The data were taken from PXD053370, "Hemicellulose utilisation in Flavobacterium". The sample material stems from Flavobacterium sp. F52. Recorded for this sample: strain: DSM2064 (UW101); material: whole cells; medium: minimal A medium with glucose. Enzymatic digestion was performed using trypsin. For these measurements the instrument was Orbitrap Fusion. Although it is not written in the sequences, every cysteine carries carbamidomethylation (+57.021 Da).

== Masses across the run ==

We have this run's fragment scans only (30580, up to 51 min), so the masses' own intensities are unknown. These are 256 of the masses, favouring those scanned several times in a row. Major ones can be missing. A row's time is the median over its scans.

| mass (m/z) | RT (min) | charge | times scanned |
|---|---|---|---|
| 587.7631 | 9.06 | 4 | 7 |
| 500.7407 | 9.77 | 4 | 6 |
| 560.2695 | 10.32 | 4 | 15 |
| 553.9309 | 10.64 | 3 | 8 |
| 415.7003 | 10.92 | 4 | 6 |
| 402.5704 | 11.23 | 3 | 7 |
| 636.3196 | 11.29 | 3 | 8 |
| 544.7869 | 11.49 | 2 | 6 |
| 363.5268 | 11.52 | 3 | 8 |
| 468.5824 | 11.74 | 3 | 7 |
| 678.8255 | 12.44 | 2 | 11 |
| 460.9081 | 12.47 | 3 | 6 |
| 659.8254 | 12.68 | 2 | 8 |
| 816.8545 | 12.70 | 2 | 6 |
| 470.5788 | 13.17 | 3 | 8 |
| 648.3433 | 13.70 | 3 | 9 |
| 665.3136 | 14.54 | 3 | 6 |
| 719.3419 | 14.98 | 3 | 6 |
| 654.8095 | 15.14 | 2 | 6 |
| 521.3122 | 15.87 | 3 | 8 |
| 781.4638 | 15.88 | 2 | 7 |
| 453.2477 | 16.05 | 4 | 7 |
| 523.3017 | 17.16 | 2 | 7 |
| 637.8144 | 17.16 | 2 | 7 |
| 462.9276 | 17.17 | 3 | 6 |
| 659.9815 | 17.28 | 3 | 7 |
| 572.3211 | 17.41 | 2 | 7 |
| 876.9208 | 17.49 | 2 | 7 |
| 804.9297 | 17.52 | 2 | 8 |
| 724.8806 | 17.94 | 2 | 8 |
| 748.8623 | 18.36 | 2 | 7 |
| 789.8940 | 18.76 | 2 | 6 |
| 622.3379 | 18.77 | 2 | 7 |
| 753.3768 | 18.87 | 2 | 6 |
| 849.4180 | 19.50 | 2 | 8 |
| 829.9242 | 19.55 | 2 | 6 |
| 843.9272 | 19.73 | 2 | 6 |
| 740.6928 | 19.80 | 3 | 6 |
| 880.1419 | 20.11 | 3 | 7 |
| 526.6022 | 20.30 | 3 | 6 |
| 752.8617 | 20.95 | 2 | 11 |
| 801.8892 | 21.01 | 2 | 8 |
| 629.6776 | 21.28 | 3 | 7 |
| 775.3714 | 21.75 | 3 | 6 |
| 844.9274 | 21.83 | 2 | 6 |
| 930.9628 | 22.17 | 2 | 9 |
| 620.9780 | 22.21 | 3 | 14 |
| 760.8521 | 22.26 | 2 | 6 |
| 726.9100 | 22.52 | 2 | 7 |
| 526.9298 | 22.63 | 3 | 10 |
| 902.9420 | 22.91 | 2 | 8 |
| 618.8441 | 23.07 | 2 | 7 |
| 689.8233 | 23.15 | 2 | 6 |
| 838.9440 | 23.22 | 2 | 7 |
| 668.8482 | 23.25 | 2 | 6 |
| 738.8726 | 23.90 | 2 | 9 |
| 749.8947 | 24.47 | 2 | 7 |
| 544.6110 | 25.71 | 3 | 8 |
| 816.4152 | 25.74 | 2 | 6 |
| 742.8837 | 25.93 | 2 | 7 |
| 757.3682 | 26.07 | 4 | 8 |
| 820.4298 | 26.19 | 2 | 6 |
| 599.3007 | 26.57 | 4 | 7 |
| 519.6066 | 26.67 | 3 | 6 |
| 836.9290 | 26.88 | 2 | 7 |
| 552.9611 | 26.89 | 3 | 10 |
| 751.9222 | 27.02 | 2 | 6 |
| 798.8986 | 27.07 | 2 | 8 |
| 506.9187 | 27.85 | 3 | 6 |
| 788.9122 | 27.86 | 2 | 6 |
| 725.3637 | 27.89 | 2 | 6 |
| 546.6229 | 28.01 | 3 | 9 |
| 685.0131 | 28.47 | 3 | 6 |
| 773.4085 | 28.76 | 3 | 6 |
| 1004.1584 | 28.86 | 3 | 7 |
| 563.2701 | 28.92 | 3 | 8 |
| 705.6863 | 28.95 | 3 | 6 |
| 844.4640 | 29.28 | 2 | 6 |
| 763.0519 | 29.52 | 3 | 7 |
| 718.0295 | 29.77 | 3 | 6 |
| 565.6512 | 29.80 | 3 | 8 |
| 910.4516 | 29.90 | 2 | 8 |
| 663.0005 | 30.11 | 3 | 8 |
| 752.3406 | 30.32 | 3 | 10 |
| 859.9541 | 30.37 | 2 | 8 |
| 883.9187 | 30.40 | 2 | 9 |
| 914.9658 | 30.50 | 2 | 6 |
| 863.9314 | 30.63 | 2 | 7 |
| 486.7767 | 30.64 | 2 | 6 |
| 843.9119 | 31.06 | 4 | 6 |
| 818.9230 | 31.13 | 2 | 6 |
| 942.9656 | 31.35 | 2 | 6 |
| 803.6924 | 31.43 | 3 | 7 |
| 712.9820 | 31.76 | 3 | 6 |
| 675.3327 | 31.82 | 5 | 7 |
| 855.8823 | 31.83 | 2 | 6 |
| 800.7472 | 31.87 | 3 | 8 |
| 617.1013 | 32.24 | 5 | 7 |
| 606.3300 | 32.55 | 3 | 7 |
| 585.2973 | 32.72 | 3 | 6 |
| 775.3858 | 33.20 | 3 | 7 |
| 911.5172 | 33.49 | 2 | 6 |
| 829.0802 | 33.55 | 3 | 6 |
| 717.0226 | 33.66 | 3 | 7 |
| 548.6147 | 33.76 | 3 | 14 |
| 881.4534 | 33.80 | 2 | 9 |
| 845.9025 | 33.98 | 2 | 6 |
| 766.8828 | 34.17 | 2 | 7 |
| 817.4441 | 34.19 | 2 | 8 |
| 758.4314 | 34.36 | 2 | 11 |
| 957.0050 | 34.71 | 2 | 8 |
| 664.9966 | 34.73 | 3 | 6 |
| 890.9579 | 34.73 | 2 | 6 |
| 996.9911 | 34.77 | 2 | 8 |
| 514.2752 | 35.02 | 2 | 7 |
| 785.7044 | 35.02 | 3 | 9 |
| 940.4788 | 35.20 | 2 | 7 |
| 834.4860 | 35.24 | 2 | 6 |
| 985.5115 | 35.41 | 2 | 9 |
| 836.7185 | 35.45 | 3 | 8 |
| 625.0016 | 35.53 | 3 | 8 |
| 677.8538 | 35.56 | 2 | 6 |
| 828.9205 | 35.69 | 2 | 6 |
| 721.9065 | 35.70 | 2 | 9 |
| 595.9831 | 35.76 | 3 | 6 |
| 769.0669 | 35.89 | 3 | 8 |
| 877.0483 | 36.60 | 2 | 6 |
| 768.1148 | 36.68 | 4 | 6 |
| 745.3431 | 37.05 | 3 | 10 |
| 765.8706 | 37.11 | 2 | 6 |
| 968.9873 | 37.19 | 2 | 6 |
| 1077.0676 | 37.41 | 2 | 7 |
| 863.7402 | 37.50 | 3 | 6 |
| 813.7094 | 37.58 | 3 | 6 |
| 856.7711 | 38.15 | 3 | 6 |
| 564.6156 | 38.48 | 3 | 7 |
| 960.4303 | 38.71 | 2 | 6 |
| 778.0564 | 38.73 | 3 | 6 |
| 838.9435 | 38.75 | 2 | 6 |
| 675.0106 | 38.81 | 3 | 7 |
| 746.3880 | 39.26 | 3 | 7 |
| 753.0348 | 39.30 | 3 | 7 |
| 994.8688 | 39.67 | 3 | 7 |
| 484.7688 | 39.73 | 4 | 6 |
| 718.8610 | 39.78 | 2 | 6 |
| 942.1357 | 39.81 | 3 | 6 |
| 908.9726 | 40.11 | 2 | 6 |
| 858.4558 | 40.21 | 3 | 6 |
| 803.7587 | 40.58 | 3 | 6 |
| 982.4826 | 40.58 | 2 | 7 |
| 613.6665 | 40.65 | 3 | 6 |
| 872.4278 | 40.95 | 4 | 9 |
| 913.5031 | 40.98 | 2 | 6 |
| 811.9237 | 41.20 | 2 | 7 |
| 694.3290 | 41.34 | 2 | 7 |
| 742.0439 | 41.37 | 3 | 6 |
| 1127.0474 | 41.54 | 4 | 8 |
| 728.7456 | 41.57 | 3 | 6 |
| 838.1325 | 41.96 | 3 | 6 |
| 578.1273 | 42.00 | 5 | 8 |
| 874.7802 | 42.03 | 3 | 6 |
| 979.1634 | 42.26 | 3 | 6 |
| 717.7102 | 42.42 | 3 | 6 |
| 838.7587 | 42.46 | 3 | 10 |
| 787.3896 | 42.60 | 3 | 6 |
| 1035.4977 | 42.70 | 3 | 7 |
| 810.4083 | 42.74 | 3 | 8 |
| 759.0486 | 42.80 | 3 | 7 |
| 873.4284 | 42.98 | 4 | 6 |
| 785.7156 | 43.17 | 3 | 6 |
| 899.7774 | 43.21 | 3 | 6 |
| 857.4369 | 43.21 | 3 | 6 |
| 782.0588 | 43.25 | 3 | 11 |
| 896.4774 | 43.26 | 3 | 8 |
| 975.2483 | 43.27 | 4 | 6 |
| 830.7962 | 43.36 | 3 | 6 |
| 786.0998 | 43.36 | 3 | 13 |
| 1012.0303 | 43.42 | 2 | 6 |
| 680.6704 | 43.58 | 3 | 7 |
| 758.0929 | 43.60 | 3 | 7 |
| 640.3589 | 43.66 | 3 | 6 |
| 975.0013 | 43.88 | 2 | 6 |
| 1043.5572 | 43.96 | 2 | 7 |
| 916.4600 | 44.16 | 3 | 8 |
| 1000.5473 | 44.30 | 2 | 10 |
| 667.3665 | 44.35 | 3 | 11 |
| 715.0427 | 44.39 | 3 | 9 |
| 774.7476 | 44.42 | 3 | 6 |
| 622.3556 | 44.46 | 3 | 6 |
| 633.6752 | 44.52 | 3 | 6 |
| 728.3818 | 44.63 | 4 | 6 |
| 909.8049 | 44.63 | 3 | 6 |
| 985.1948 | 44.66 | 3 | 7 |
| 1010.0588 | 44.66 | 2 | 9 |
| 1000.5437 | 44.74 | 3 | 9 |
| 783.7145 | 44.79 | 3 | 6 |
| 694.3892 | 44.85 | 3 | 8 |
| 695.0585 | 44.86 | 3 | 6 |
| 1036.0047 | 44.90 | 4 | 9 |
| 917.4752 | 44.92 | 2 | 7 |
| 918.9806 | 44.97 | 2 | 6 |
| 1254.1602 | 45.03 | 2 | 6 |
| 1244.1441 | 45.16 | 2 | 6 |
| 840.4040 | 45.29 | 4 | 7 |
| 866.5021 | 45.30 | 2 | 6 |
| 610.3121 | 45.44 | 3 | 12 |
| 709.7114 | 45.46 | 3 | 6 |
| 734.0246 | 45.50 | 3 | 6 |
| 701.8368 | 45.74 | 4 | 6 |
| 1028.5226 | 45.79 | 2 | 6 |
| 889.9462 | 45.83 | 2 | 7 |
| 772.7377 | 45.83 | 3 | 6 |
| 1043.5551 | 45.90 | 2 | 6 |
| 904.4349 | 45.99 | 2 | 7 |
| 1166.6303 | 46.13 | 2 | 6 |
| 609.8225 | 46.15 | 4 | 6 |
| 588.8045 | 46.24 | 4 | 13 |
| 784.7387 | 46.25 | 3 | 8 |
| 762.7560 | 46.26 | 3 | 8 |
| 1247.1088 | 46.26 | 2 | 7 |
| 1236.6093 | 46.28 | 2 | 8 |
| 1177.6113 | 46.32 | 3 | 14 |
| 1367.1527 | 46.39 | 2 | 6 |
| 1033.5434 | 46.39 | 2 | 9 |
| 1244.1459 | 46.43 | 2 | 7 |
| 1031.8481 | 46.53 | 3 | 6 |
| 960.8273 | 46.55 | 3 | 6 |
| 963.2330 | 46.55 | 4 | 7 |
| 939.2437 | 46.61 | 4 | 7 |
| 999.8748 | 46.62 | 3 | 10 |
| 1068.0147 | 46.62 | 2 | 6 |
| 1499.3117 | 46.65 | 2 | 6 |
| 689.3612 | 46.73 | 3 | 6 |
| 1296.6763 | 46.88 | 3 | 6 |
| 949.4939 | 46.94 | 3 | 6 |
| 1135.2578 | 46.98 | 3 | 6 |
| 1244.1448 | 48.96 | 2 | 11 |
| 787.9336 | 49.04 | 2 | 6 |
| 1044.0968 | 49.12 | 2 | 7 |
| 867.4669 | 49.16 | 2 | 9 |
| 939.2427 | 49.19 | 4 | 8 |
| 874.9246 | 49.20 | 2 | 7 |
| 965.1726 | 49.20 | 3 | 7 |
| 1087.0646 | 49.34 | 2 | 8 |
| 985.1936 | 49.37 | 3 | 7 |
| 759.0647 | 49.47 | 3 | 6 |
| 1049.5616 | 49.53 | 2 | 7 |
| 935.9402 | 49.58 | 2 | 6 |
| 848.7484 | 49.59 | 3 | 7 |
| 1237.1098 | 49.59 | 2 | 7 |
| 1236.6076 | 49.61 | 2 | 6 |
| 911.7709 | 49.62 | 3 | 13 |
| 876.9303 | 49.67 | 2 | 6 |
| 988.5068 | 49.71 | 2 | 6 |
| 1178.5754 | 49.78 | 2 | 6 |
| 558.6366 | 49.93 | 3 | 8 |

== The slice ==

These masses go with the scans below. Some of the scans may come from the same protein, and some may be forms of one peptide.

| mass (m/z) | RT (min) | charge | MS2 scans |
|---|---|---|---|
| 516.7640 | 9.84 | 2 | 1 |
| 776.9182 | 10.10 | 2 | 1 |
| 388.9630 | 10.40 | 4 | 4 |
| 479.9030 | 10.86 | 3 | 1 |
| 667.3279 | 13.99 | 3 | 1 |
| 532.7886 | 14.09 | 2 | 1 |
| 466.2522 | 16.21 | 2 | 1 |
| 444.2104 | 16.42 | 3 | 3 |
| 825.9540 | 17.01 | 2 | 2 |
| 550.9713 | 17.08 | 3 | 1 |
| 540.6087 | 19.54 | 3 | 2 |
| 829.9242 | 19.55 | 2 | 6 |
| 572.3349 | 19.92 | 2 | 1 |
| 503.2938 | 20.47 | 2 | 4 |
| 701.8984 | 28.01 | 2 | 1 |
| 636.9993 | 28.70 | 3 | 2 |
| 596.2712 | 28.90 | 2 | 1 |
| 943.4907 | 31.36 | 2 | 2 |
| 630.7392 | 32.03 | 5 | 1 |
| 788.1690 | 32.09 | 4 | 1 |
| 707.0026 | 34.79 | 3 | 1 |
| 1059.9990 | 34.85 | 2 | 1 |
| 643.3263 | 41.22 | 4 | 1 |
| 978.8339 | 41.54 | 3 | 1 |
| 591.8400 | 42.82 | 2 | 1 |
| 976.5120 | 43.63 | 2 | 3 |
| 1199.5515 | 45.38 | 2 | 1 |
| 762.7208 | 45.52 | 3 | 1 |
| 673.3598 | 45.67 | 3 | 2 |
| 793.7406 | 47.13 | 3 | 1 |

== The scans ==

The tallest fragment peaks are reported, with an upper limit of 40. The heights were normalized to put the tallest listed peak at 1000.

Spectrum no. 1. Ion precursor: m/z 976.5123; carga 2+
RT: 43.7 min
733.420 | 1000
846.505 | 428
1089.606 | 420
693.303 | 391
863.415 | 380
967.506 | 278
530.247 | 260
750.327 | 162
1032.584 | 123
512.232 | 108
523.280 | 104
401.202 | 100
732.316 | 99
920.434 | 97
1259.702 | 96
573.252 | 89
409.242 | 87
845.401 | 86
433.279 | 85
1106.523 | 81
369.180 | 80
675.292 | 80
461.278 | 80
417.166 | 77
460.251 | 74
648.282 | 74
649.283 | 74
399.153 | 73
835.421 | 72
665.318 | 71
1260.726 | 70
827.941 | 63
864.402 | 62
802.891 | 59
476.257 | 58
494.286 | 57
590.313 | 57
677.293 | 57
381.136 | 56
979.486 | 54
Ions assigned: 409.242 y3 +YVK, 523.280 y5 +GG, 733.420 y7 +PL, 846.505 y8 +L, 1032.584 y9 +W, 1089.606 y10 +G, 1259.702 y12 +GI, 401.202 b4, 530.247 b5 +E, 693.303 b6 +Y, 750.327 b7 +G, 863.415 b8 +I, 920.434 b9 +G, 1106.523 b10 +W, 512.232 b5-H2O, 675.292 b6-H2O, 732.316 b7-H2O, 845.401 b8-H2O, 835.421 a8, 967.506 precursor-H2O^2
Best match: IGETEYGIGWLPLGGYVK (secure)

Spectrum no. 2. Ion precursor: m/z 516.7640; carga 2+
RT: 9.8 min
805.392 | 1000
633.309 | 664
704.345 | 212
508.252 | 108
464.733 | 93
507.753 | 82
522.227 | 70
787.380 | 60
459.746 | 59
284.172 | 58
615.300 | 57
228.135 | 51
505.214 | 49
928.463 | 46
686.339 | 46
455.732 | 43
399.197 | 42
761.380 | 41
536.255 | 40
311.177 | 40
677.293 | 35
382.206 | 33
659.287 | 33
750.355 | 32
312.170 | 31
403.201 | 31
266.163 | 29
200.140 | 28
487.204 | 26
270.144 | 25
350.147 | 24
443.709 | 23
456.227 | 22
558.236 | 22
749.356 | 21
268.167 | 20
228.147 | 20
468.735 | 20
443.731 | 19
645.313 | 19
Ions assigned: 284.172 y2 +HK, 399.197 y3 +D, 536.255 y4 +H, 633.309 y5 +P, 704.345 y6 +A, 805.392 y7 +T, 403.201 y7^2, 459.746 y8^2 +I, 228.135 b2 +NI, 749.356 b7, 443.709 b8^2 +H, 266.163 y2-H2O, 615.300 y5-H2O, 686.339 y6-H2O, 787.380 y7-H2O, 382.206 b4-H2O, 200.140 a2, 507.753 precursor-H2O^2, 508.252 precursor-NH3^2, 270.144 TAP internal, 350.147 PHD internal, 487.204 PHDH internal
Best match: NITAPHDHK (secure)

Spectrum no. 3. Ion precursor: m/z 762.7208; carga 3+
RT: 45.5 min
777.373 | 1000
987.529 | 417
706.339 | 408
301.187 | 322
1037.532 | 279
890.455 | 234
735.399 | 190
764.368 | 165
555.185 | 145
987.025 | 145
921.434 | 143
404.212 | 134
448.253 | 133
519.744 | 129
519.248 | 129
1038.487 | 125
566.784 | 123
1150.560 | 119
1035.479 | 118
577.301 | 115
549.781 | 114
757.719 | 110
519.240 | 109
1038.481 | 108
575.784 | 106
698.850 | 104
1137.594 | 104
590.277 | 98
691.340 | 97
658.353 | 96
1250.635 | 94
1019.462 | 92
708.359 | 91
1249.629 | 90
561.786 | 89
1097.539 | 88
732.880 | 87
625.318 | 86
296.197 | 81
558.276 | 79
Ions assigned: 301.187 y3 +PGK, 448.253 y4 +F, 577.301 y5 +E, 706.339 y6 +E, 777.373 y7 +A, 890.455 y8 +L, 1037.532 y9 +F, 519.240 b9^2, 1150.560 b10 +L, 575.784 b10^2, 1249.629 b11 +V, 625.318 b11^2, 698.850 b12^2 +F, 1019.462 b9-H2O, 566.784 b10-H2O^2, 519.744 b9^2 iso1, 1250.635 b11 iso1
Best match: TKDFSLDETLVFLAEEFPGK (probable)

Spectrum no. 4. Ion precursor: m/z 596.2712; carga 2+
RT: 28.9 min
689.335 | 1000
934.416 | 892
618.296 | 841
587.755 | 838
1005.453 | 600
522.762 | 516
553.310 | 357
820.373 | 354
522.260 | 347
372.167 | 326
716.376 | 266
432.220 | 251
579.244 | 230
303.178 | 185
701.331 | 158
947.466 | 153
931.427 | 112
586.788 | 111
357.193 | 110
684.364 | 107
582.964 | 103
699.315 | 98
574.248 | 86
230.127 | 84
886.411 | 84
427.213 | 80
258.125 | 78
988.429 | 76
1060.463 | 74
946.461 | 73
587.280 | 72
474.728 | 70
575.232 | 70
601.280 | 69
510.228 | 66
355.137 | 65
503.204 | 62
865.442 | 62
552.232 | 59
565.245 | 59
Ions assigned: 303.178 y2 +QR, 432.220 y3 +E, 618.296 y4 +W, 689.335 y5 +A, 820.373 y6 +M, 934.416 y7 +N, 1005.453 y8 +A, 258.125 b2 +WA, 372.167 b3 +N, 503.204 b4 +M, 574.248 b5 +A, 601.280 y4-NH3, 988.429 y8-NH3, 355.137 b3-NH3, 230.127 a2, 587.755 precursor-NH3^2
Best match: WANMAWEQR (secure)

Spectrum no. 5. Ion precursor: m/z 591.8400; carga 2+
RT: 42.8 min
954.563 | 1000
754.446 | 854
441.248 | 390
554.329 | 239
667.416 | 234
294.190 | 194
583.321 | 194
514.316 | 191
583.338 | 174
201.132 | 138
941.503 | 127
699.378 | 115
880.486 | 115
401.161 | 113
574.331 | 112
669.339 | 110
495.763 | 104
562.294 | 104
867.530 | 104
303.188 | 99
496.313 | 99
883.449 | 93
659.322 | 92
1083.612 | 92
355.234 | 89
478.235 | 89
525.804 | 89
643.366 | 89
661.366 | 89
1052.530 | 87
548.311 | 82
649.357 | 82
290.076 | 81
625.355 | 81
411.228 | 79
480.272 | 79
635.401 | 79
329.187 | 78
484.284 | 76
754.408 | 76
Ions assigned: 441.248 y3 +FFK, 554.329 y4 +I, 667.416 y5 +L, 754.446 y6 +S, 867.530 y7 +I, 954.563 y8 +S, 1083.612 y9 +E, 583.321 precursor-NH3^2
Best match: VESISLIFFK (secure)

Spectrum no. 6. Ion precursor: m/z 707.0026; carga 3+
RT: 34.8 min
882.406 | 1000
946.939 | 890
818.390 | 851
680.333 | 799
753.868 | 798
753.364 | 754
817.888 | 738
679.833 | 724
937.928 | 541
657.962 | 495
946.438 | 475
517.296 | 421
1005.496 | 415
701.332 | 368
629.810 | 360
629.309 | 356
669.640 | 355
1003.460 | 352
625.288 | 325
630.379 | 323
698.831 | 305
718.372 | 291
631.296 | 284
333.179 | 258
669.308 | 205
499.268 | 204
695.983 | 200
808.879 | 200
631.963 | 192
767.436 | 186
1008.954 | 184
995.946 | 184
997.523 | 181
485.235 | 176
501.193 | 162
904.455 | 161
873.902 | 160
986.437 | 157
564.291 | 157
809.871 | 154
Ions assigned: 333.179 y3 +EGK, 517.296 y5 +AL, 630.379 y6 +I, 767.436 y7 +H, 997.523 y9 +TE, 499.268 y9^2, 629.309 y11^2 +ME, 679.833 y12^2 +T, 753.364 y13^2 +F, 817.888 y14^2 +E, 882.406 y15^2 +E, 946.438 y16^2 +Q, 631.296 y16^3, 1003.460 y17^2 +N, 669.308 y17^3, 485.235 b4, 808.879 y14-H2O^2, 873.902 y15-NH3^2, 937.928 y16-NH3^2, 701.332 precursor-NH3^3, 501.193 NQEE internal, 629.810 y11^2 iso1, 669.640 y17^3 iso1, 680.333 y12^2 iso1, 753.868 y13^2 iso1, 818.390 y14^2 iso1, 946.939 y16^2 iso1
Best match: INQEEFTMETEHIALEGK (secure)

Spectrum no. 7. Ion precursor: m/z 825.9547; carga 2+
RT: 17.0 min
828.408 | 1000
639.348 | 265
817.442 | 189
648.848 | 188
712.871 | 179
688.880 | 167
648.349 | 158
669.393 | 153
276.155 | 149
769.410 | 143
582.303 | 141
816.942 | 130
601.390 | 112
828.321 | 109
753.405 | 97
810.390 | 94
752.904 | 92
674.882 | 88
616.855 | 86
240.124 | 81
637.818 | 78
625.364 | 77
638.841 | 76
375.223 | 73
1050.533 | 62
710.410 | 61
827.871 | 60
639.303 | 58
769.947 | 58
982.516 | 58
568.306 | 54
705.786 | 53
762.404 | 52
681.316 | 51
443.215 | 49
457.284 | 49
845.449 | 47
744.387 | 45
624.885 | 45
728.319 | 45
Ions assigned: 276.155 y2 +EK, 375.223 y3 +V, 601.390 y5 +LI, 845.449 y7 +ED, 982.516 y8 +H, 648.349 y11^2 +QGK, 712.871 y12^2 +E, 769.410 y13^2 +I, 669.393 b6, 582.303 b10^2, 638.841 b11^2 +I, 752.904 b13^2 +VE, 639.348 y11-H2O^2, 744.387 b13-NH3^2, 816.942 precursor-H2O^2, 817.442 precursor-NH3^2, 648.848 y11^2 iso1, 753.405 b13^2 iso1
Best match: IIEQGKHEDLIVEK (secure)

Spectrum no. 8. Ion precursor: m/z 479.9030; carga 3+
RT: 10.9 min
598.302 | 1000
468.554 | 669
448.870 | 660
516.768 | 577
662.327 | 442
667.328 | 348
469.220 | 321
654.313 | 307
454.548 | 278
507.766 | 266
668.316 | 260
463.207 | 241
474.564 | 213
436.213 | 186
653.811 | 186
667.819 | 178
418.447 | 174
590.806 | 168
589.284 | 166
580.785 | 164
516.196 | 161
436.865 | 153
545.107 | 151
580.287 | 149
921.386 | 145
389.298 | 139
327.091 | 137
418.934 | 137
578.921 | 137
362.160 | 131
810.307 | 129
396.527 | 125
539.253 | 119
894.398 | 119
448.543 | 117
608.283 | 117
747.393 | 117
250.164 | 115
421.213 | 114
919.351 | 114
Ions assigned: 747.393 y6, 516.768 y8^2 +ER, 598.302 y9^2 +Y, 662.327 y10^2 +Q, 921.386 b7, 250.164 y4-H2O^2, 507.766 y8-H2O^2, 653.811 y10-NH3^2
Best match: NQYERDDEIKK (secure)

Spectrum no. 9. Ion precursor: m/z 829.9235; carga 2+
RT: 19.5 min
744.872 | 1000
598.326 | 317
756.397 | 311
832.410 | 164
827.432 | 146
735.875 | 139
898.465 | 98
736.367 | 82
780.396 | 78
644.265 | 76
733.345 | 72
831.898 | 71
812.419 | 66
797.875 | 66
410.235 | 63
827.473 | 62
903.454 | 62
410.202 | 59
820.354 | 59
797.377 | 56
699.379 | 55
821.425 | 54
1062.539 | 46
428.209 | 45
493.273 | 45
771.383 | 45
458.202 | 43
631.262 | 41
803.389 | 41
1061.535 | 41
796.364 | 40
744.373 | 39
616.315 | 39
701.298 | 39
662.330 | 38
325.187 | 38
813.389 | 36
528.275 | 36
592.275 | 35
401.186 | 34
Ions assigned: 699.379 y7, 756.397 y8 +G, 827.432 y9 +A, 898.465 y10 +A, 744.872 y16^2, 780.396 y17^2 +A, 410.235 b5, 598.326 b7 +TS, 832.410 b9 +YA, 903.454 b10 +A, 1061.535 b12 +GT, 616.315 y13-H2O^2, 735.875 y16-H2O^2, 736.367 y16-NH3^2, 771.383 y17-H2O^2, 493.273 b6-H2O, 821.425 precursor-NH3^2, 428.209 PAATS internal, 1062.539 b12 iso1
Best match: VAPAATSYAAGTPSPAAR (secure)

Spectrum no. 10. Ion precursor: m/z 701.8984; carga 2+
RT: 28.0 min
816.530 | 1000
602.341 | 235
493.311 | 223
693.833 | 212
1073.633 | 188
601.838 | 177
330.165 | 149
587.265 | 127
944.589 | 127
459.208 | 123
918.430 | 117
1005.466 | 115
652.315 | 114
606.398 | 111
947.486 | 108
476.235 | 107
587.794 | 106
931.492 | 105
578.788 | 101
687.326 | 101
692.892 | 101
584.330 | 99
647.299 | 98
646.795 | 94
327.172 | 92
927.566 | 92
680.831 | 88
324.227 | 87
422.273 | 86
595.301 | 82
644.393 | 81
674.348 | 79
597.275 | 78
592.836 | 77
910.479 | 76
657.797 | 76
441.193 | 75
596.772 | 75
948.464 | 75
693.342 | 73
Ions assigned: 422.273 y3 +FKK, 493.311 y4 +A, 606.398 y5 +I, 816.530 y7 +PI, 944.589 y8 +Q, 1073.633 y9 +E, 601.838 y10^2 +E, 330.165 b3 +SLE, 459.208 b4 +E, 587.265 b5 +Q, 910.479 b8 +PII, 927.566 y8-NH3, 592.836 y10-H2O^2, 441.193 b4-H2O, 692.892 precursor-H2O^2, 324.227 PII internal, 602.341 y10^2 iso1
Best match: SLEEQPIIAFKK (secure)

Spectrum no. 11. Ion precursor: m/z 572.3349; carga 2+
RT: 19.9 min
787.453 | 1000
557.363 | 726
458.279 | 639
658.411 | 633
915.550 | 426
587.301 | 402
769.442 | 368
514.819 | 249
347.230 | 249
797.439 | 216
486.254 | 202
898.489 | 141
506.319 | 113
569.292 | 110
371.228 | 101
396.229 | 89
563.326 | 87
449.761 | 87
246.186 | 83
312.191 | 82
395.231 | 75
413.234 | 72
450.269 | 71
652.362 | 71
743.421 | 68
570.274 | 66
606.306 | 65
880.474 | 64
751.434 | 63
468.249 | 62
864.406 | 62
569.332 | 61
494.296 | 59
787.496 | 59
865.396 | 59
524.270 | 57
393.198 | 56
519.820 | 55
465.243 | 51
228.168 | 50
Ions assigned: 347.230 y3 +TVK, 557.363 y5 +PI, 658.411 y6 +T, 787.453 y7 +E, 915.550 y8 +K, 458.279 y8^2, 514.819 y9^2 +L, 486.254 b4, 587.301 b5 +T, 797.439 b7 +PI, 898.489 b8 +T, 228.168 y2-H2O, 769.442 y7-H2O, 449.761 y8-NH3^2, 468.249 b4-H2O, 569.292 b5-H2O, 570.274 b5-NH3, 880.474 b8-H2O, 563.326 precursor-H2O^2, 312.191 TPI internal, 371.228 LKE internal
Best match: DLKETPITVK (favoured) / DLKETPLTVK (outside chance)
Mass alone cannot separate the I and L versions.

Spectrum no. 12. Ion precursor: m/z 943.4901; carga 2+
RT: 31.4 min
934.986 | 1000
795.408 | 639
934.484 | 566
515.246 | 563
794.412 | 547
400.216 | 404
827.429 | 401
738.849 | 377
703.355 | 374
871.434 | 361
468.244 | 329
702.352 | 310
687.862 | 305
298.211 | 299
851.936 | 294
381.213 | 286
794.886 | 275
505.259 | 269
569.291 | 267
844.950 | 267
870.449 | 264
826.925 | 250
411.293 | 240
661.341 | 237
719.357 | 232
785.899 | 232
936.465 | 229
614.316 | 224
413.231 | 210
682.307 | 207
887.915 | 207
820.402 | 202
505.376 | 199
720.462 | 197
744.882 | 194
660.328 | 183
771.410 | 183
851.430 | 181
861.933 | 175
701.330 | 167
Ions assigned: 381.213 y3 +FSK, 468.244 y4 +S, 702.352 y6 +PH, 794.886 y14^2, 851.430 y15^2 +L, 298.211 b3 +ALL, 411.293 b4 +L, 826.925 b15^2, 870.449 b16^2 +S, 785.899 y14-H2O^2, 934.484 precursor-H2O^2, 934.986 precursor-NH3^2, 827.429 b15^2 iso1, 851.936 y15^2 iso1
Best match: ALLLLSHYDSAPHSFSK (secure)
Likely also present: SNVVDVNINLTDVKDDK (2+), giving 400.216 b4, 505.259 y4, 515.246 b5, 614.316 b6, 719.357 y6, 820.402 y7

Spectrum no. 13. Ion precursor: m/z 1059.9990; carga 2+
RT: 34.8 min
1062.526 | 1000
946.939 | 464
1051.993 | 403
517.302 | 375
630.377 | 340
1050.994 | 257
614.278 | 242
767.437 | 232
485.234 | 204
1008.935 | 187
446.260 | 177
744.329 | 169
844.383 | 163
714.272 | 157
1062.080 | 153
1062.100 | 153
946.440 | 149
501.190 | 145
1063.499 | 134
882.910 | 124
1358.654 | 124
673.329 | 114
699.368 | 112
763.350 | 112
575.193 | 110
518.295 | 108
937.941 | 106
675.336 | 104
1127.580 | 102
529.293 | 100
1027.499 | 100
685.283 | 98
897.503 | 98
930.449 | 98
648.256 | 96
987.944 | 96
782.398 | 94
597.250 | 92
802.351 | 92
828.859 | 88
The same neutral mass as scan 6, at another charge and at about the same time. Shared peaks include scan 6's b4, y5, y6, y7 and y16^2.
Ions assigned: 446.260 y4, 517.302 y5 +A, 630.377 y6 +I, 767.437 y7 +H, 1358.654 y12, 946.440 y16^2, 485.234 b4, 614.278 b5 +E, 937.941 y16-NH3^2, 597.250 b5-NH3, 744.329 b6-NH3, 844.383 b7-H2O, 828.859 b14-NH3^2, 1050.994 precursor-H2O^2, 501.190 NQEE internal
Best match: INQEEFTMETEHIALEGK (probable)

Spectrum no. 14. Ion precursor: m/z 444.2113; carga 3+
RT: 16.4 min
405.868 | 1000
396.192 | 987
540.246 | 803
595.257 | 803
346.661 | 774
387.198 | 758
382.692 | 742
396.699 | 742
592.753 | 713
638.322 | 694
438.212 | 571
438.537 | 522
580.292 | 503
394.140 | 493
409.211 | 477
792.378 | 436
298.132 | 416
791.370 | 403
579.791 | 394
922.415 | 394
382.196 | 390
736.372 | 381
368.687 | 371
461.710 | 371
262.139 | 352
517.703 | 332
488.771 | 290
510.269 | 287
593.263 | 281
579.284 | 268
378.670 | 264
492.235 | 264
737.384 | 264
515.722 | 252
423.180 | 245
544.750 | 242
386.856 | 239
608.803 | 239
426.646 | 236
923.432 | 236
Ions assigned: 262.139 y2 +DK, 409.211 y3 +F, 540.246 y4 +M, 736.372 y6 +PV, 368.687 y6^2, 579.791 y9^2 +HRE, 405.868 y10^3 +G, 595.257 b5, 298.132 b5^2, 346.661 b6^2 +P, 791.370 b7 +V, 396.192 b7^2, 922.415 b8 +M, 461.710 b8^2, 592.753 b10^2 +FD, 438.212 precursor-H2O^3, 438.537 precursor-NH3^3, 394.140 MFD internal, 580.292 y9^2 iso1
Best match: DGHREPVMFDK (secure)

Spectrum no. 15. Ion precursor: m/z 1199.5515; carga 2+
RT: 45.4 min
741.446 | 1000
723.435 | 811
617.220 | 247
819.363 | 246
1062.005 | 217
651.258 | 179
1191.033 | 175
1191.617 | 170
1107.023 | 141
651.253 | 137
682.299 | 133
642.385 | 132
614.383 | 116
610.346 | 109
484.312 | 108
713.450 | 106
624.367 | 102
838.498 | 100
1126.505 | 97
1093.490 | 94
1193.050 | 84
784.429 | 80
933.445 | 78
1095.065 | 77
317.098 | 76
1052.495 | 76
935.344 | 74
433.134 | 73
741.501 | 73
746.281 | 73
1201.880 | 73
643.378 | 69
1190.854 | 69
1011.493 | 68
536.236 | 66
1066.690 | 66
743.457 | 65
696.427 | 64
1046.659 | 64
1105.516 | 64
Ions assigned: 682.299 y6, 819.363 y7 +H, 1062.005 y19^2, 1105.516 y20^2 +S, 617.220 b6, 935.344 b9 +FGN, 1126.505 b21^2, 536.236 y5-NH3, 746.281 b7-H2O, 1191.033 precursor-NH3^2
Best match: MGSPEDFGNFITAVIHEGSFDK (probable)

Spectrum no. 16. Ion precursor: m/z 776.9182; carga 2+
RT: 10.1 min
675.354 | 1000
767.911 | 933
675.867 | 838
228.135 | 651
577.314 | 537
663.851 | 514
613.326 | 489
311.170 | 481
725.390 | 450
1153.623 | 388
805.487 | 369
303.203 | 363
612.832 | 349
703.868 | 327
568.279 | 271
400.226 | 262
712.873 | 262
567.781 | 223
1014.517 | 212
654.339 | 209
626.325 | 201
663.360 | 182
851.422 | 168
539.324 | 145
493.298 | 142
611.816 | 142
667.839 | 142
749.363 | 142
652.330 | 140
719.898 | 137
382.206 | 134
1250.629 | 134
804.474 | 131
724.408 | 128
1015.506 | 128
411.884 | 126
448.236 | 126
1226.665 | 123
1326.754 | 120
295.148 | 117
Against scan 2, this peptide measures about 520.31 Da heavier. Shared peaks include scan 2's b2 and b7. Moved by the same mass, divided by the ion's charge: that scan's b8^2 to 703.868 (b13^2 here), y2 to 804.474 (y7 here), y5 to 1153.623 (y10 here), y7^2 to 663.360 (y12^2 here), y8^2 to 719.898 (y13^2 here).
Ions assigned: 303.203 y3 +VGK, 539.324 y5 +HV, 804.474 y7 +HK, 1153.623 y10 +PHD, 577.314 y10^2, 612.832 y11^2 +A, 663.360 y12^2 +T, 719.898 y13^2 +I, 228.135 b2 +NI, 400.226 b4 +TA, 749.363 b7 +PHD, 1014.517 b9 +HK, 1250.629 b11 +HV, 675.354 b12^2 +V, 703.868 b13^2 +G, 654.339 y12-H2O^2, 311.170 b3-H2O, 382.206 b4-H2O, 567.781 b10-NH3^2, 767.911 precursor-H2O^2, 568.279 b10-NH3^2 iso1
Best match: NITAPHDHKHVVGK (secure)

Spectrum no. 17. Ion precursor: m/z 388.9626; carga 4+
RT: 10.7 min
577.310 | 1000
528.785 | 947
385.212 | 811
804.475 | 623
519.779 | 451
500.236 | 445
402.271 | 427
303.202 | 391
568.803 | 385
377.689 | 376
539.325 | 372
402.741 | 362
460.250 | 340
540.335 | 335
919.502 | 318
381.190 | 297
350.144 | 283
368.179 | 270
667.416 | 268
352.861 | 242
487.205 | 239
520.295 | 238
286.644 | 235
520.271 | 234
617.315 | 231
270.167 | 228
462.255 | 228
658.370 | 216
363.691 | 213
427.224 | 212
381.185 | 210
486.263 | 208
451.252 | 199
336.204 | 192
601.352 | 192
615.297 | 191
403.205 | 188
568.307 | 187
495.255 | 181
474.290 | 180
The same neutral mass as scan 16, in a different charge state. Shared peaks include that scan's y3, y5, y7 and y10^2.
Ions assigned: 303.202 y3 +VGK, 402.271 y4 +V, 539.325 y5 +H, 270.167 y5^2, 667.416 y6 +K, 804.475 y7 +H, 402.741 y7^2, 919.502 y8 +D, 460.250 y8^2, 528.785 y9^2 +H, 352.861 y9^3, 577.310 y10^2 +P, 385.212 y10^3, 451.252 y8-H2O^2, 519.779 y9-H2O^2, 520.271 y9-NH3^2, 568.307 y10-H2O^2, 568.803 y10-NH3^2, 617.315 b11-NH3^2, 350.144 PHD internal, 381.185 DHK internal, 615.297 PHDHK internal
Best match: NITAPHDHKHVVGK (secure)

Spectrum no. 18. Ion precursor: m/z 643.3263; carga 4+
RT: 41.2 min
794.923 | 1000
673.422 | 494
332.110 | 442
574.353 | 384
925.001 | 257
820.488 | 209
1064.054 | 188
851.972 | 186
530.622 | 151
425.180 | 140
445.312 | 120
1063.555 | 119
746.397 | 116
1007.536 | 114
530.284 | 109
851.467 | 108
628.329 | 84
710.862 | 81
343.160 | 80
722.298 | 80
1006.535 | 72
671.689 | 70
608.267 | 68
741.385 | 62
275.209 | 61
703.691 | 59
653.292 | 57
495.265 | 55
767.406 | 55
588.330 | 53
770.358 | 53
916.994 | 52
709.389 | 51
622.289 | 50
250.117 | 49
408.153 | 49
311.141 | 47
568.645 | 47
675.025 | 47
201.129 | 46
Ions assigned: 275.209 y2 +KK, 445.312 y4 +GL, 574.353 y5 +E, 673.422 y6 +V, 820.488 y7 +F, 628.329 y11^2, 746.397 y13^2 +HV, 794.923 y14^2 +P, 530.284 y14^3, 851.467 y15^2 +I, 925.001 y16^2 +F, 1006.535 y17^2 +Y, 1063.555 y18^2 +N, 332.110 b3 +SED, 722.298 b6 +INY, 311.141 YF internal, 343.160 DIN internal, 425.180 NYF internal, 622.289 PHVSSN internal, 530.622 y14^3 iso1, 851.972 y15^2 iso1, 1064.054 y18^2 iso1
Best match: SEDINYFIPHVSSNFFVEGLKK (secure)

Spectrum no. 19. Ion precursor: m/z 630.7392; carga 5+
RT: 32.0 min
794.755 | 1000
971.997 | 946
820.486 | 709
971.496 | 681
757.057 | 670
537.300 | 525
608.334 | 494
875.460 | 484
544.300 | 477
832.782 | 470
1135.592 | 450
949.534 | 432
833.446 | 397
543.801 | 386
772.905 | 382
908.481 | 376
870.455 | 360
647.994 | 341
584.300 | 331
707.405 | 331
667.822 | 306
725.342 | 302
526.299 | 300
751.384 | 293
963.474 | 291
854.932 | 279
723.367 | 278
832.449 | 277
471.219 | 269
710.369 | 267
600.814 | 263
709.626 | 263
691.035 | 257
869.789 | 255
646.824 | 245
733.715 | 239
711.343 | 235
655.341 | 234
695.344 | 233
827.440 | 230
Ions assigned: 537.300 y4, 608.334 y5 +A, 707.405 y6 +V, 820.486 y7 +L, 949.534 y8 +E, 543.801 y9^2 +H, 600.814 y10^2 +N, 723.367 y13^2 +GST, 772.905 y14^2 +V, 971.496 y17^2 +PHY, 647.994 y17^3, 757.057 y20^3 +AQK, 794.755 y21^3 +I, 832.449 y22^3 +I, 875.460 y23^3 +E, 908.481 y24^3 +V, 526.299 b5, 655.341 b6 +E, 751.384 b7-NH3, 471.219 NQVE internal, 544.300 y9^2 iso1, 832.782 y22^3 iso1, 971.997 y17^2 iso1
Best match: ALNQVEIIAQKPHYVGSTNHELVANYLK (secure)

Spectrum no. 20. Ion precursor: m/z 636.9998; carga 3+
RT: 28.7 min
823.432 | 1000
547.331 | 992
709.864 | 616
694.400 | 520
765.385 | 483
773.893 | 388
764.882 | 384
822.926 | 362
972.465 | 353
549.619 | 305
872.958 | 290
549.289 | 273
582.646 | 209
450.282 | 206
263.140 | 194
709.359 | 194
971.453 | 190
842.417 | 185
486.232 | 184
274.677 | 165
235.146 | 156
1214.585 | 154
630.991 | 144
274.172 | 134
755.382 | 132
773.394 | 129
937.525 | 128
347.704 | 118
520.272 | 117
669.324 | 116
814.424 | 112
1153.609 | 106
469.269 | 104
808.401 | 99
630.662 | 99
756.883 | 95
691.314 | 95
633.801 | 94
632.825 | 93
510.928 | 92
Ions assigned: none made
Best match: no confident match
Several fragments fit a peptide of similar m/z: YVVQHQSEIEFPFKR (3+), giving 263.140 b2, 450.282 y3, 547.331 y4, 694.400 y5, 755.382 b6, 842.417 b7, 971.453 b8

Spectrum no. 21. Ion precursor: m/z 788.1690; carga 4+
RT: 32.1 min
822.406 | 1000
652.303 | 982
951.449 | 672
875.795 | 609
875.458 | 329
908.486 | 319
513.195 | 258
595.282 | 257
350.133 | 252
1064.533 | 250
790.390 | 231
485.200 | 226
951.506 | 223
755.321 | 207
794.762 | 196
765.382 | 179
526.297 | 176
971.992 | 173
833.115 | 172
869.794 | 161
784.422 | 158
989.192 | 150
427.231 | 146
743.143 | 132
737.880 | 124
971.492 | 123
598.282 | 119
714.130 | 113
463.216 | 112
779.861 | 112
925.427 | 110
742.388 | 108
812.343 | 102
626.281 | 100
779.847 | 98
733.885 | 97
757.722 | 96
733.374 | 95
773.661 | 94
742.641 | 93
Same neutral mass as scan 19, in a different charge state and at about the same time. The peaks in common include that scan's b5, y17^2, y21^3, y23^3 and y24^3.
Ions assigned: 971.492 y17^2, 733.374 y19^3 +QK, 794.762 y21^3 +IA, 875.458 y23^3 +EI, 908.486 y24^3 +V, 989.192 y26^3 +NQ, 427.231 b4, 526.297 b5 +V, 875.795 y23^3 iso1, 971.992 y17^2 iso1
Best match: ALNQVEIIAQKPHYVGSTNHELVANYLK (uncertain)
Likely also present: YGEYLEGIGGAEYR (2+), giving 350.133 b3, 513.195 b4, 595.282 y5, 626.281 b5, 652.303 y6, 755.321 b6, 765.382 y7, 812.343 b7, 822.406 y8, 925.427 b8, 951.449 y9, 1064.533 y10

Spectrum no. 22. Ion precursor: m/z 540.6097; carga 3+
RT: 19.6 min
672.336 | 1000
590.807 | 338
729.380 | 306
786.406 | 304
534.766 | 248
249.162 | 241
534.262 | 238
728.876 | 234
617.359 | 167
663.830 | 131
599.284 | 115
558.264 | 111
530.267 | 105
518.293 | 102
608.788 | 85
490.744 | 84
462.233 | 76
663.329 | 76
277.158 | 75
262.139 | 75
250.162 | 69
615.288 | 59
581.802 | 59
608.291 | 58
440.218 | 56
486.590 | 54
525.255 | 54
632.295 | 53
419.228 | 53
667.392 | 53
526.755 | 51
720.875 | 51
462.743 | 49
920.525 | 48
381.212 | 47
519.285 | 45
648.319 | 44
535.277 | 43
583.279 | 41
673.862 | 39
Ions assigned: 262.139 y2 +DK, 729.380 y6, 786.406 y7 +G, 462.233 y8^2 +H, 490.744 y9^2 +G, 534.262 y10^2 +S, 590.807 y11^2 +L, 672.336 y12^2 +Y, 728.876 y13^2 +L, 277.158 b2 +YL, 440.218 b3 +Y, 525.255 y10-H2O^2, 581.802 y11-H2O^2, 663.329 y12-H2O^2, 663.830 y12-NH3^2, 535.277 b10-H2O^2, 249.162 a2, 583.279 PVRDD internal, 534.766 y10^2 iso1
Best match: YLYLSGHGPVRDDK (secure)

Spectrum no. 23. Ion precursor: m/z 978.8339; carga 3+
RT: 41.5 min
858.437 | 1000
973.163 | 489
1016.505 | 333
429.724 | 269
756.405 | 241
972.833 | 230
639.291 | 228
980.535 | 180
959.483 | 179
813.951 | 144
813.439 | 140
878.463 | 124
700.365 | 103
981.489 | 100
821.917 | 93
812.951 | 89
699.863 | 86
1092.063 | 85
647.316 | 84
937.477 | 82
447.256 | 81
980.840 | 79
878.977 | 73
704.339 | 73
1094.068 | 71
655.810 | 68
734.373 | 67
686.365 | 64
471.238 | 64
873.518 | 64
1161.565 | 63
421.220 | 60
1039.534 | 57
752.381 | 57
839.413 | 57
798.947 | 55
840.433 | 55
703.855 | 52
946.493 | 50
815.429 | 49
Ions assigned: 858.437 y9, 429.724 y9^2, 959.483 y10 +T, 1016.505 y11 +G, 655.810 y13^2 +MY, 1092.063 y21^2, 639.291 b6, 752.381 b7 +I, 839.413 b8 +S, 699.863 b13^2, 756.405 b14^2 +L, 812.951 b15^2 +L, 878.463 b16^2 +M, 686.365 y7-H2O, 840.433 y9-H2O, 471.238 y10-H2O^2, 1161.565 y12-H2O, 1039.534 y20-H2O^2, 734.373 b7-H2O, 972.833 precursor-H2O^3, 973.163 precursor-NH3^3, 700.365 b13^2 iso1
Best match: ISSTSYISNGKFLLLMYGTPGTNSGAVR (probable)

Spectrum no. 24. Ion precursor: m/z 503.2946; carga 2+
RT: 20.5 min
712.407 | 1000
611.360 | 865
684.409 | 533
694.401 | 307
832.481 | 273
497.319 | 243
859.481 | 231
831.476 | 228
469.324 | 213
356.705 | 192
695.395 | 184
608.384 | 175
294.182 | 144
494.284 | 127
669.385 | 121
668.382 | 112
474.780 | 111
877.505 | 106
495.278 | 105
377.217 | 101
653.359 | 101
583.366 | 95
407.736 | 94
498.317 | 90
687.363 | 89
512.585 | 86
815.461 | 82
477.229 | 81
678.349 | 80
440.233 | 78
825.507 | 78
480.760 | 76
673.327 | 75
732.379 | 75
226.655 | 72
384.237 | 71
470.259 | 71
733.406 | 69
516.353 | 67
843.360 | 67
Ions assigned: 294.182 y2 +FK, 384.237 b3 +RLN, 497.319 b4 +L, 611.360 b5 +N, 712.407 b6 +T, 356.705 b6^2, 859.481 b7 +F, 377.217 y3-H2O, 831.476 y7-H2O, 694.401 b6-H2O, 695.395 b6-NH3, 469.324 a4, 583.366 a5, 494.284 precursor-H2O^2
Best match: RLNLNTFK (probable)

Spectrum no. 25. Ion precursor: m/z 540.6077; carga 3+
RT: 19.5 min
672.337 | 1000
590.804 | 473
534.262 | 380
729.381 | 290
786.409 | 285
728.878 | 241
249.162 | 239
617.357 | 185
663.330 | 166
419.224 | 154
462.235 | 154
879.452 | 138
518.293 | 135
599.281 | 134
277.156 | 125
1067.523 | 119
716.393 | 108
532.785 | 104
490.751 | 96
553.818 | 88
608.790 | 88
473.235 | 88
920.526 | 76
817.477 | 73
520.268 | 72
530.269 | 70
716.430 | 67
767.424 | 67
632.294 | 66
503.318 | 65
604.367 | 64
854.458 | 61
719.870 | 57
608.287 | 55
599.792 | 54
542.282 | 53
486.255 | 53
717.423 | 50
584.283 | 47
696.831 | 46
Same precursor as scan 22 and at about the same time. Shared peaks include that scan's y6, y7, y8^2, y9^2, y10^2, y11^2, y12^2 and y13^2.
Ions assigned: 729.381 y6, 786.409 y7 +G, 462.235 y8^2 +H, 490.751 y9^2 +G, 1067.523 y10 +S, 534.262 y10^2, 590.804 y11^2 +L, 672.337 y12^2 +Y, 728.878 y13^2 +L, 486.255 y13^3, 277.156 b2 +YL, 663.330 y12-H2O^2, 719.870 y13-H2O^2, 249.162 a2
Best match: YLYLSGHGPVRDDK (secure)

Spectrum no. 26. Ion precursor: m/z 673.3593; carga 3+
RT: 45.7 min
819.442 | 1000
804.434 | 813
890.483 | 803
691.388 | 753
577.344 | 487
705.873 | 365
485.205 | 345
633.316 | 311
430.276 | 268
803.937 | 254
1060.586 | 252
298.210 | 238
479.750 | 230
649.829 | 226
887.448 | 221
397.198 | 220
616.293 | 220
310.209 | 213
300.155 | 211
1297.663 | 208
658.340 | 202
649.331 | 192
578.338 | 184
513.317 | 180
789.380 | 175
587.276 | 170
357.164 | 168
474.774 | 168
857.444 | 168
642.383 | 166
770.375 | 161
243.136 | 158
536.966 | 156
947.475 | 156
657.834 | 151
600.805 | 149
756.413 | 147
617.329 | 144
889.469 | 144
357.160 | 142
Ions assigned: 430.276 y4, 577.344 y5 +F, 691.388 y6 +N, 819.442 y7 +Q, 890.483 y8 +A, 1060.586 y10 +GL, 243.136 b2 +EL, 616.293 b5 +MEI, 887.448 b8 +TAV, 485.205 b4-H2O, 770.375 b7-H2O
Best match: ELMEITAVAGLAQNFAALR (secure)

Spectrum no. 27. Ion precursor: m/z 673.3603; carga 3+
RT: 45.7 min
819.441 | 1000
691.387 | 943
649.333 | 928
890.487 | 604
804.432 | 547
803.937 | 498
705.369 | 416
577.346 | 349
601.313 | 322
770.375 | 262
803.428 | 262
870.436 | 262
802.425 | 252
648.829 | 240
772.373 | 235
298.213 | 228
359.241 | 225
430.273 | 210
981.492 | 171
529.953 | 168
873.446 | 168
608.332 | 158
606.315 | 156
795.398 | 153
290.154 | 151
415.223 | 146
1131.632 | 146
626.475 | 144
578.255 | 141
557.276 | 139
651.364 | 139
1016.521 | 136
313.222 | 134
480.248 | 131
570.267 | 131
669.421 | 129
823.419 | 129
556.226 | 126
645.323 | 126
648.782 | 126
Same precursor as scan 26 and at about the same time. Shared peaks include that scan's y4, y5, y6, y7 and y8.
Ions assigned: 359.241 y3 +ALR, 430.273 y4 +A, 577.346 y5 +F, 691.387 y6 +N, 819.441 y7 +Q, 890.487 y8 +A, 1131.632 y11 +AGL, 651.364 y13^2 +AV, 802.425 y7-NH3, 873.446 y8-NH3, 770.375 b7-H2O, 803.428 y7-NH3 iso1
Best match: ELMEITAVAGLAQNFAALR (probable)

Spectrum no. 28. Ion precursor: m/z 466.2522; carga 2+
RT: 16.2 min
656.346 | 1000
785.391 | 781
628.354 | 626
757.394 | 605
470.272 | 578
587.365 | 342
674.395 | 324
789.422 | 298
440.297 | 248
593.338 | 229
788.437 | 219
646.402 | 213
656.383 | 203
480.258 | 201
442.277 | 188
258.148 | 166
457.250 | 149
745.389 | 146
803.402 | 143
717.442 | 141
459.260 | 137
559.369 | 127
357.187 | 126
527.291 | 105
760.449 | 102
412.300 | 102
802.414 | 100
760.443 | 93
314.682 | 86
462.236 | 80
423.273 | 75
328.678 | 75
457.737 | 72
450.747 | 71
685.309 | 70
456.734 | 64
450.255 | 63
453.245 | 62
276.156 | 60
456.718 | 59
Ions assigned: 276.156 y2 +EK, 462.236 y3 +W, 357.187 b3 +ARE, 470.272 b4 +L, 656.346 b5 +W, 328.678 b5^2, 785.391 b6 +E, 258.148 y2-H2O, 453.245 b4-NH3, 442.277 a4, 628.354 a5, 757.394 a6, 457.250 precursor-H2O^2, 457.737 precursor-NH3^2
Best match: ARELWEK (probable)

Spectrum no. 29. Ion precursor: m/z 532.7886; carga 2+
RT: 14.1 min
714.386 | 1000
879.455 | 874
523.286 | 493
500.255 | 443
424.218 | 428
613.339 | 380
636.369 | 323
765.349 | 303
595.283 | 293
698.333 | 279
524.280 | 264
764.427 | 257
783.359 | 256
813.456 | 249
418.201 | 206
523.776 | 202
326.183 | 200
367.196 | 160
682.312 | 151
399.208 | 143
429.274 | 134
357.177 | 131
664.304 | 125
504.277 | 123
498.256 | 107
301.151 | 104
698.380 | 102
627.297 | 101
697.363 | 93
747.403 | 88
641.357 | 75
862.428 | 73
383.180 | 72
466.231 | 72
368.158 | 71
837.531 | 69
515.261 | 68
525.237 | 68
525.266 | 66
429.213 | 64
Ions assigned: 367.196 y3 +YGK, 424.218 y4 +G, 523.286 y5 +V, 636.369 y6 +L, 764.427 y7 +Q, 879.455 y8 +D, 504.277 y9^2 +K, 301.151 b3 +GKD, 429.213 b4 +Q, 641.357 b6 +LV, 698.380 b7 +G, 747.403 y7-NH3, 862.428 y8-NH3, 525.266 b5-NH3, 524.280 precursor-NH3^2, 357.177 DQL internal
Best match: GKDQLVGYGK (secure)

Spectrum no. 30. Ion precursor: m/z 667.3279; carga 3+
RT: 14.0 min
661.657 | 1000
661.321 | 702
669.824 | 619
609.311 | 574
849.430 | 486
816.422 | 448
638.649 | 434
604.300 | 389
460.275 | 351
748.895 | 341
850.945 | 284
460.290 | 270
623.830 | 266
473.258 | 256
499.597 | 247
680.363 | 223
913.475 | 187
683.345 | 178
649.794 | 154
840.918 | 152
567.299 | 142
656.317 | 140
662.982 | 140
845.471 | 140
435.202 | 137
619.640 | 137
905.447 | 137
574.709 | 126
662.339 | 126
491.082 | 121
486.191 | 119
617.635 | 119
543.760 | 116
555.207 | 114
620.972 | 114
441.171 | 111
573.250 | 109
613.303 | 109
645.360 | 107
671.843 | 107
Ions assigned: 816.422 y7, 623.830 y11^2, 680.363 y12^2 +I, 748.895 y13^2 +H, 849.430 y15^2 +NS, 913.475 y16^2 +Q, 609.311 y16^3, 671.843 y12-NH3^2, 840.918 y15-NH3^2, 486.191 b5-H2O, 661.321 precursor-H2O^3, 661.657 precursor-NH3^3
Best match: SSQNSHINSTKEEVNLGR (probable)

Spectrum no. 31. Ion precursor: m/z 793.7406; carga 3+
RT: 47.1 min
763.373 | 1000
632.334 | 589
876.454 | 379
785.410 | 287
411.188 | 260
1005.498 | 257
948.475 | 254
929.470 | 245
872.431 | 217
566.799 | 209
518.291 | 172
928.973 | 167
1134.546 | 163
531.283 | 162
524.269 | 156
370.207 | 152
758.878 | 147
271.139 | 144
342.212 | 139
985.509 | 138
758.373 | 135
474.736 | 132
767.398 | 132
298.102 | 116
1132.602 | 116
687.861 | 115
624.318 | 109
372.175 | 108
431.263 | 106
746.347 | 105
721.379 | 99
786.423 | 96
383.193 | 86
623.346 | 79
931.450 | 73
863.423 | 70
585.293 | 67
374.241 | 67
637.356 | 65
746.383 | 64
Ions assigned: 374.241 y3 +NLK, 431.263 y4 +G, 518.291 y5 +S, 632.334 y6 +N, 763.373 y7 +M, 876.454 y8 +L, 1005.498 y9 +E, 1134.546 y10 +E, 624.318 y11^2 +L, 271.139 b3 +VGN, 370.207 b4 +V, 585.293 b7 +GSA, 785.410 b9 +SI, 948.475 b10 +Y, 1132.602 b12 +LA, 746.347 y7-NH3, 767.398 b9-H2O, 931.450 b10-NH3, 342.212 a4, 372.175 LEE internal
Best match: VGNVGSASIYLALEELMNSGNLK (secure)

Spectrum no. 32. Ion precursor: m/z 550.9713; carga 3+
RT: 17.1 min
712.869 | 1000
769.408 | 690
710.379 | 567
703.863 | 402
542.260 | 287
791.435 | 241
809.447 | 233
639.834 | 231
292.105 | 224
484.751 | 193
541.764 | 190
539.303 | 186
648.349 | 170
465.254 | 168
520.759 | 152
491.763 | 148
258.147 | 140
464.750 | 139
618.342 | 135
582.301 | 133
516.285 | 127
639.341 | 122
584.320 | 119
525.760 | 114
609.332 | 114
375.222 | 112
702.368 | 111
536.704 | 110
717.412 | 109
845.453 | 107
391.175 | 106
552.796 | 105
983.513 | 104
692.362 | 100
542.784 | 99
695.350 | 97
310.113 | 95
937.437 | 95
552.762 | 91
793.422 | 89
Same neutral mass as scan 7, in a different charge state and at about the same time. The peaks in common include that scan's b10^2, y3, y7, y11^2, y12^2 and y13^2.
Ions assigned: 375.222 y3 +VEK, 845.453 y7, 491.763 y8^2 +H, 584.320 y10^2 +GK, 648.349 y11^2 +Q, 712.869 y12^2 +E, 769.408 y13^2 +I, 525.760 b9^2, 582.301 b10^2 +L, 258.147 y2-H2O, 639.341 y11-H2O^2, 639.834 y11-NH3^2, 703.863 y12-H2O^2
Best match: IIEQGKHEDLIVEK (secure)

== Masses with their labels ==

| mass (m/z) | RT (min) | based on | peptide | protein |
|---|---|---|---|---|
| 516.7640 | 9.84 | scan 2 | NITAPHDHK | rocA |
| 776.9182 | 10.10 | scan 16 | NITAPHDHKHVVGK | rocA |
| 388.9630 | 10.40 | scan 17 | NITAPHDHKHVVGK | rocA |
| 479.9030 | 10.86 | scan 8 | NQYERDDEIKK | - |
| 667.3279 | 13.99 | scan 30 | SSQNSHINSTKEEVNLGR | - |
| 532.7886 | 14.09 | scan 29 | GKDQLVGYGK | Zinc metalloprotease (A0AAC9D0R3) |
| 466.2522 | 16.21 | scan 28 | ARELWEK | nrdA |
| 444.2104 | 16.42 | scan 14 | DGHREPVMFDK | nrdA |
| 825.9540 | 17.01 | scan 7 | IIEQGKHEDLIVEK | lmrA |
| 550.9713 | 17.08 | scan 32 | IIEQGKHEDLIVEK | lmrA |
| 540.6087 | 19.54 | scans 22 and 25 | YLYLSGHGPVRDDK | - |
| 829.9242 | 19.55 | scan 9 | VAPAATSYAAGTPSPAAR | - |
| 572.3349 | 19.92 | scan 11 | DLKETPITVK (I or L uncertain) | Zinc metalloprotease (A0AAC9D0R3) |
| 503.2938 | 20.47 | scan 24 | RLNLNTFK | lmrA |
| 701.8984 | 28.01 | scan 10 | SLEEQPIIAFKK | 3-oxoacyl-(Acyl carrier protein) synthase III (A0A444W1Z9) |
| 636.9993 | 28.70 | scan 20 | unlabelled | - |
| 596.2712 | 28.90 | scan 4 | WANMAWEQR | rocA |
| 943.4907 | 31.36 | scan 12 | ALLLLSHYDSAPHSFSK | Vacuolar membrane protease (A0ABY0LD20) |
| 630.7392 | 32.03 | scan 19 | ALNQVEIIAQKPHYVGSTNHELVANYLK | Vacuolar membrane protease (A0ABY0LD20) |
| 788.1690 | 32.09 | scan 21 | ALNQVEIIAQKPHYVGSTNHELVANYLK (uncertain) | Vacuolar membrane protease (A0ABY0LD20), if the peptide is right |
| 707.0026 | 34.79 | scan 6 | INQEEFTMETEHIALEGK | - |
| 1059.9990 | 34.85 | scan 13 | INQEEFTMETEHIALEGK | - |
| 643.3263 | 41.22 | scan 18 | SEDINYFIPHVSSNFFVEGLKK | 3-oxoacyl-(Acyl carrier protein) synthase III (A0A444W1Z9) |
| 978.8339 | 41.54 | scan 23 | ISSTSYISNGKFLLLMYGTPGTNSGAVR | - |
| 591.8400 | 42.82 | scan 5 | VESISLIFFK | - |
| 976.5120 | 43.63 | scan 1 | IGETEYGIGWLPLGGYVK | Zinc metalloprotease (A0AAC9D0R3) |
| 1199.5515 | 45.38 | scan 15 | MGSPEDFGNFITAVIHEGSFDK | rocA |
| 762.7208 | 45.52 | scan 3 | TKDFSLDETLVFLAEEFPGK | - |
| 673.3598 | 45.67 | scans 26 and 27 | ELMEITAVAGLAQNFAALR | - |
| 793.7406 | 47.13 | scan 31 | VGNVGSASIYLALEELMNSGNLK | 3-oxoacyl-(Acyl carrier protein) synthase III (A0A444W1Z9) |

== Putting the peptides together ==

- Scans 1, 11 and 29: 3 peptides of Zinc metalloprotease (BB050_01441, A0AAC9D0R3, Flavobacterium anhuiense). These scans cover residues 54-71, 274-283 and 328-337 of its 447 residues.
- Scans 2, 4, 15, 16 and 17: 4 peptides of L-glutamate gamma-semialdehyde dehydrogenase (rocA, A0AAC9CY02, Flavobacterium anhuiense). These scans cover residues 59-72, 95-103 and 356-377 of its 541 residues.
- Scans 7, 24 and 32: 2 peptides of ATP-binding cassette, subfamily B (lmrA, A0AAC9CXH8, Flavobacterium anhuiense). These scans cover residues 226-233 and 553-566 of its 581 residues.
- Scans 10, 18 and 31: 3 peptides of 3-oxoacyl-(Acyl carrier protein) synthase III (NU08_0697, A0A444W1Z9, Flavobacterium anhuiense). These scans cover residues 172-183, 288-309 and 330-352 of its 377 residues.
- Scans 12 and 19: 2 peptides of Vacuolar membrane protease (SAMN02927916_1015, A0ABY0LD20, Flavobacterium anhuiense). These scans cover residues 45-72 and 114-130 of its 796 residues. Scan 21 may belong here too.
- Scans 14 and 28: 2 peptides of Ribonucleoside-diphosphate reductase (nrdA, A0AAC9D1U4, Flavobacterium anhuiense). These scans cover residues 7-17 and 385-391 of its 797 residues.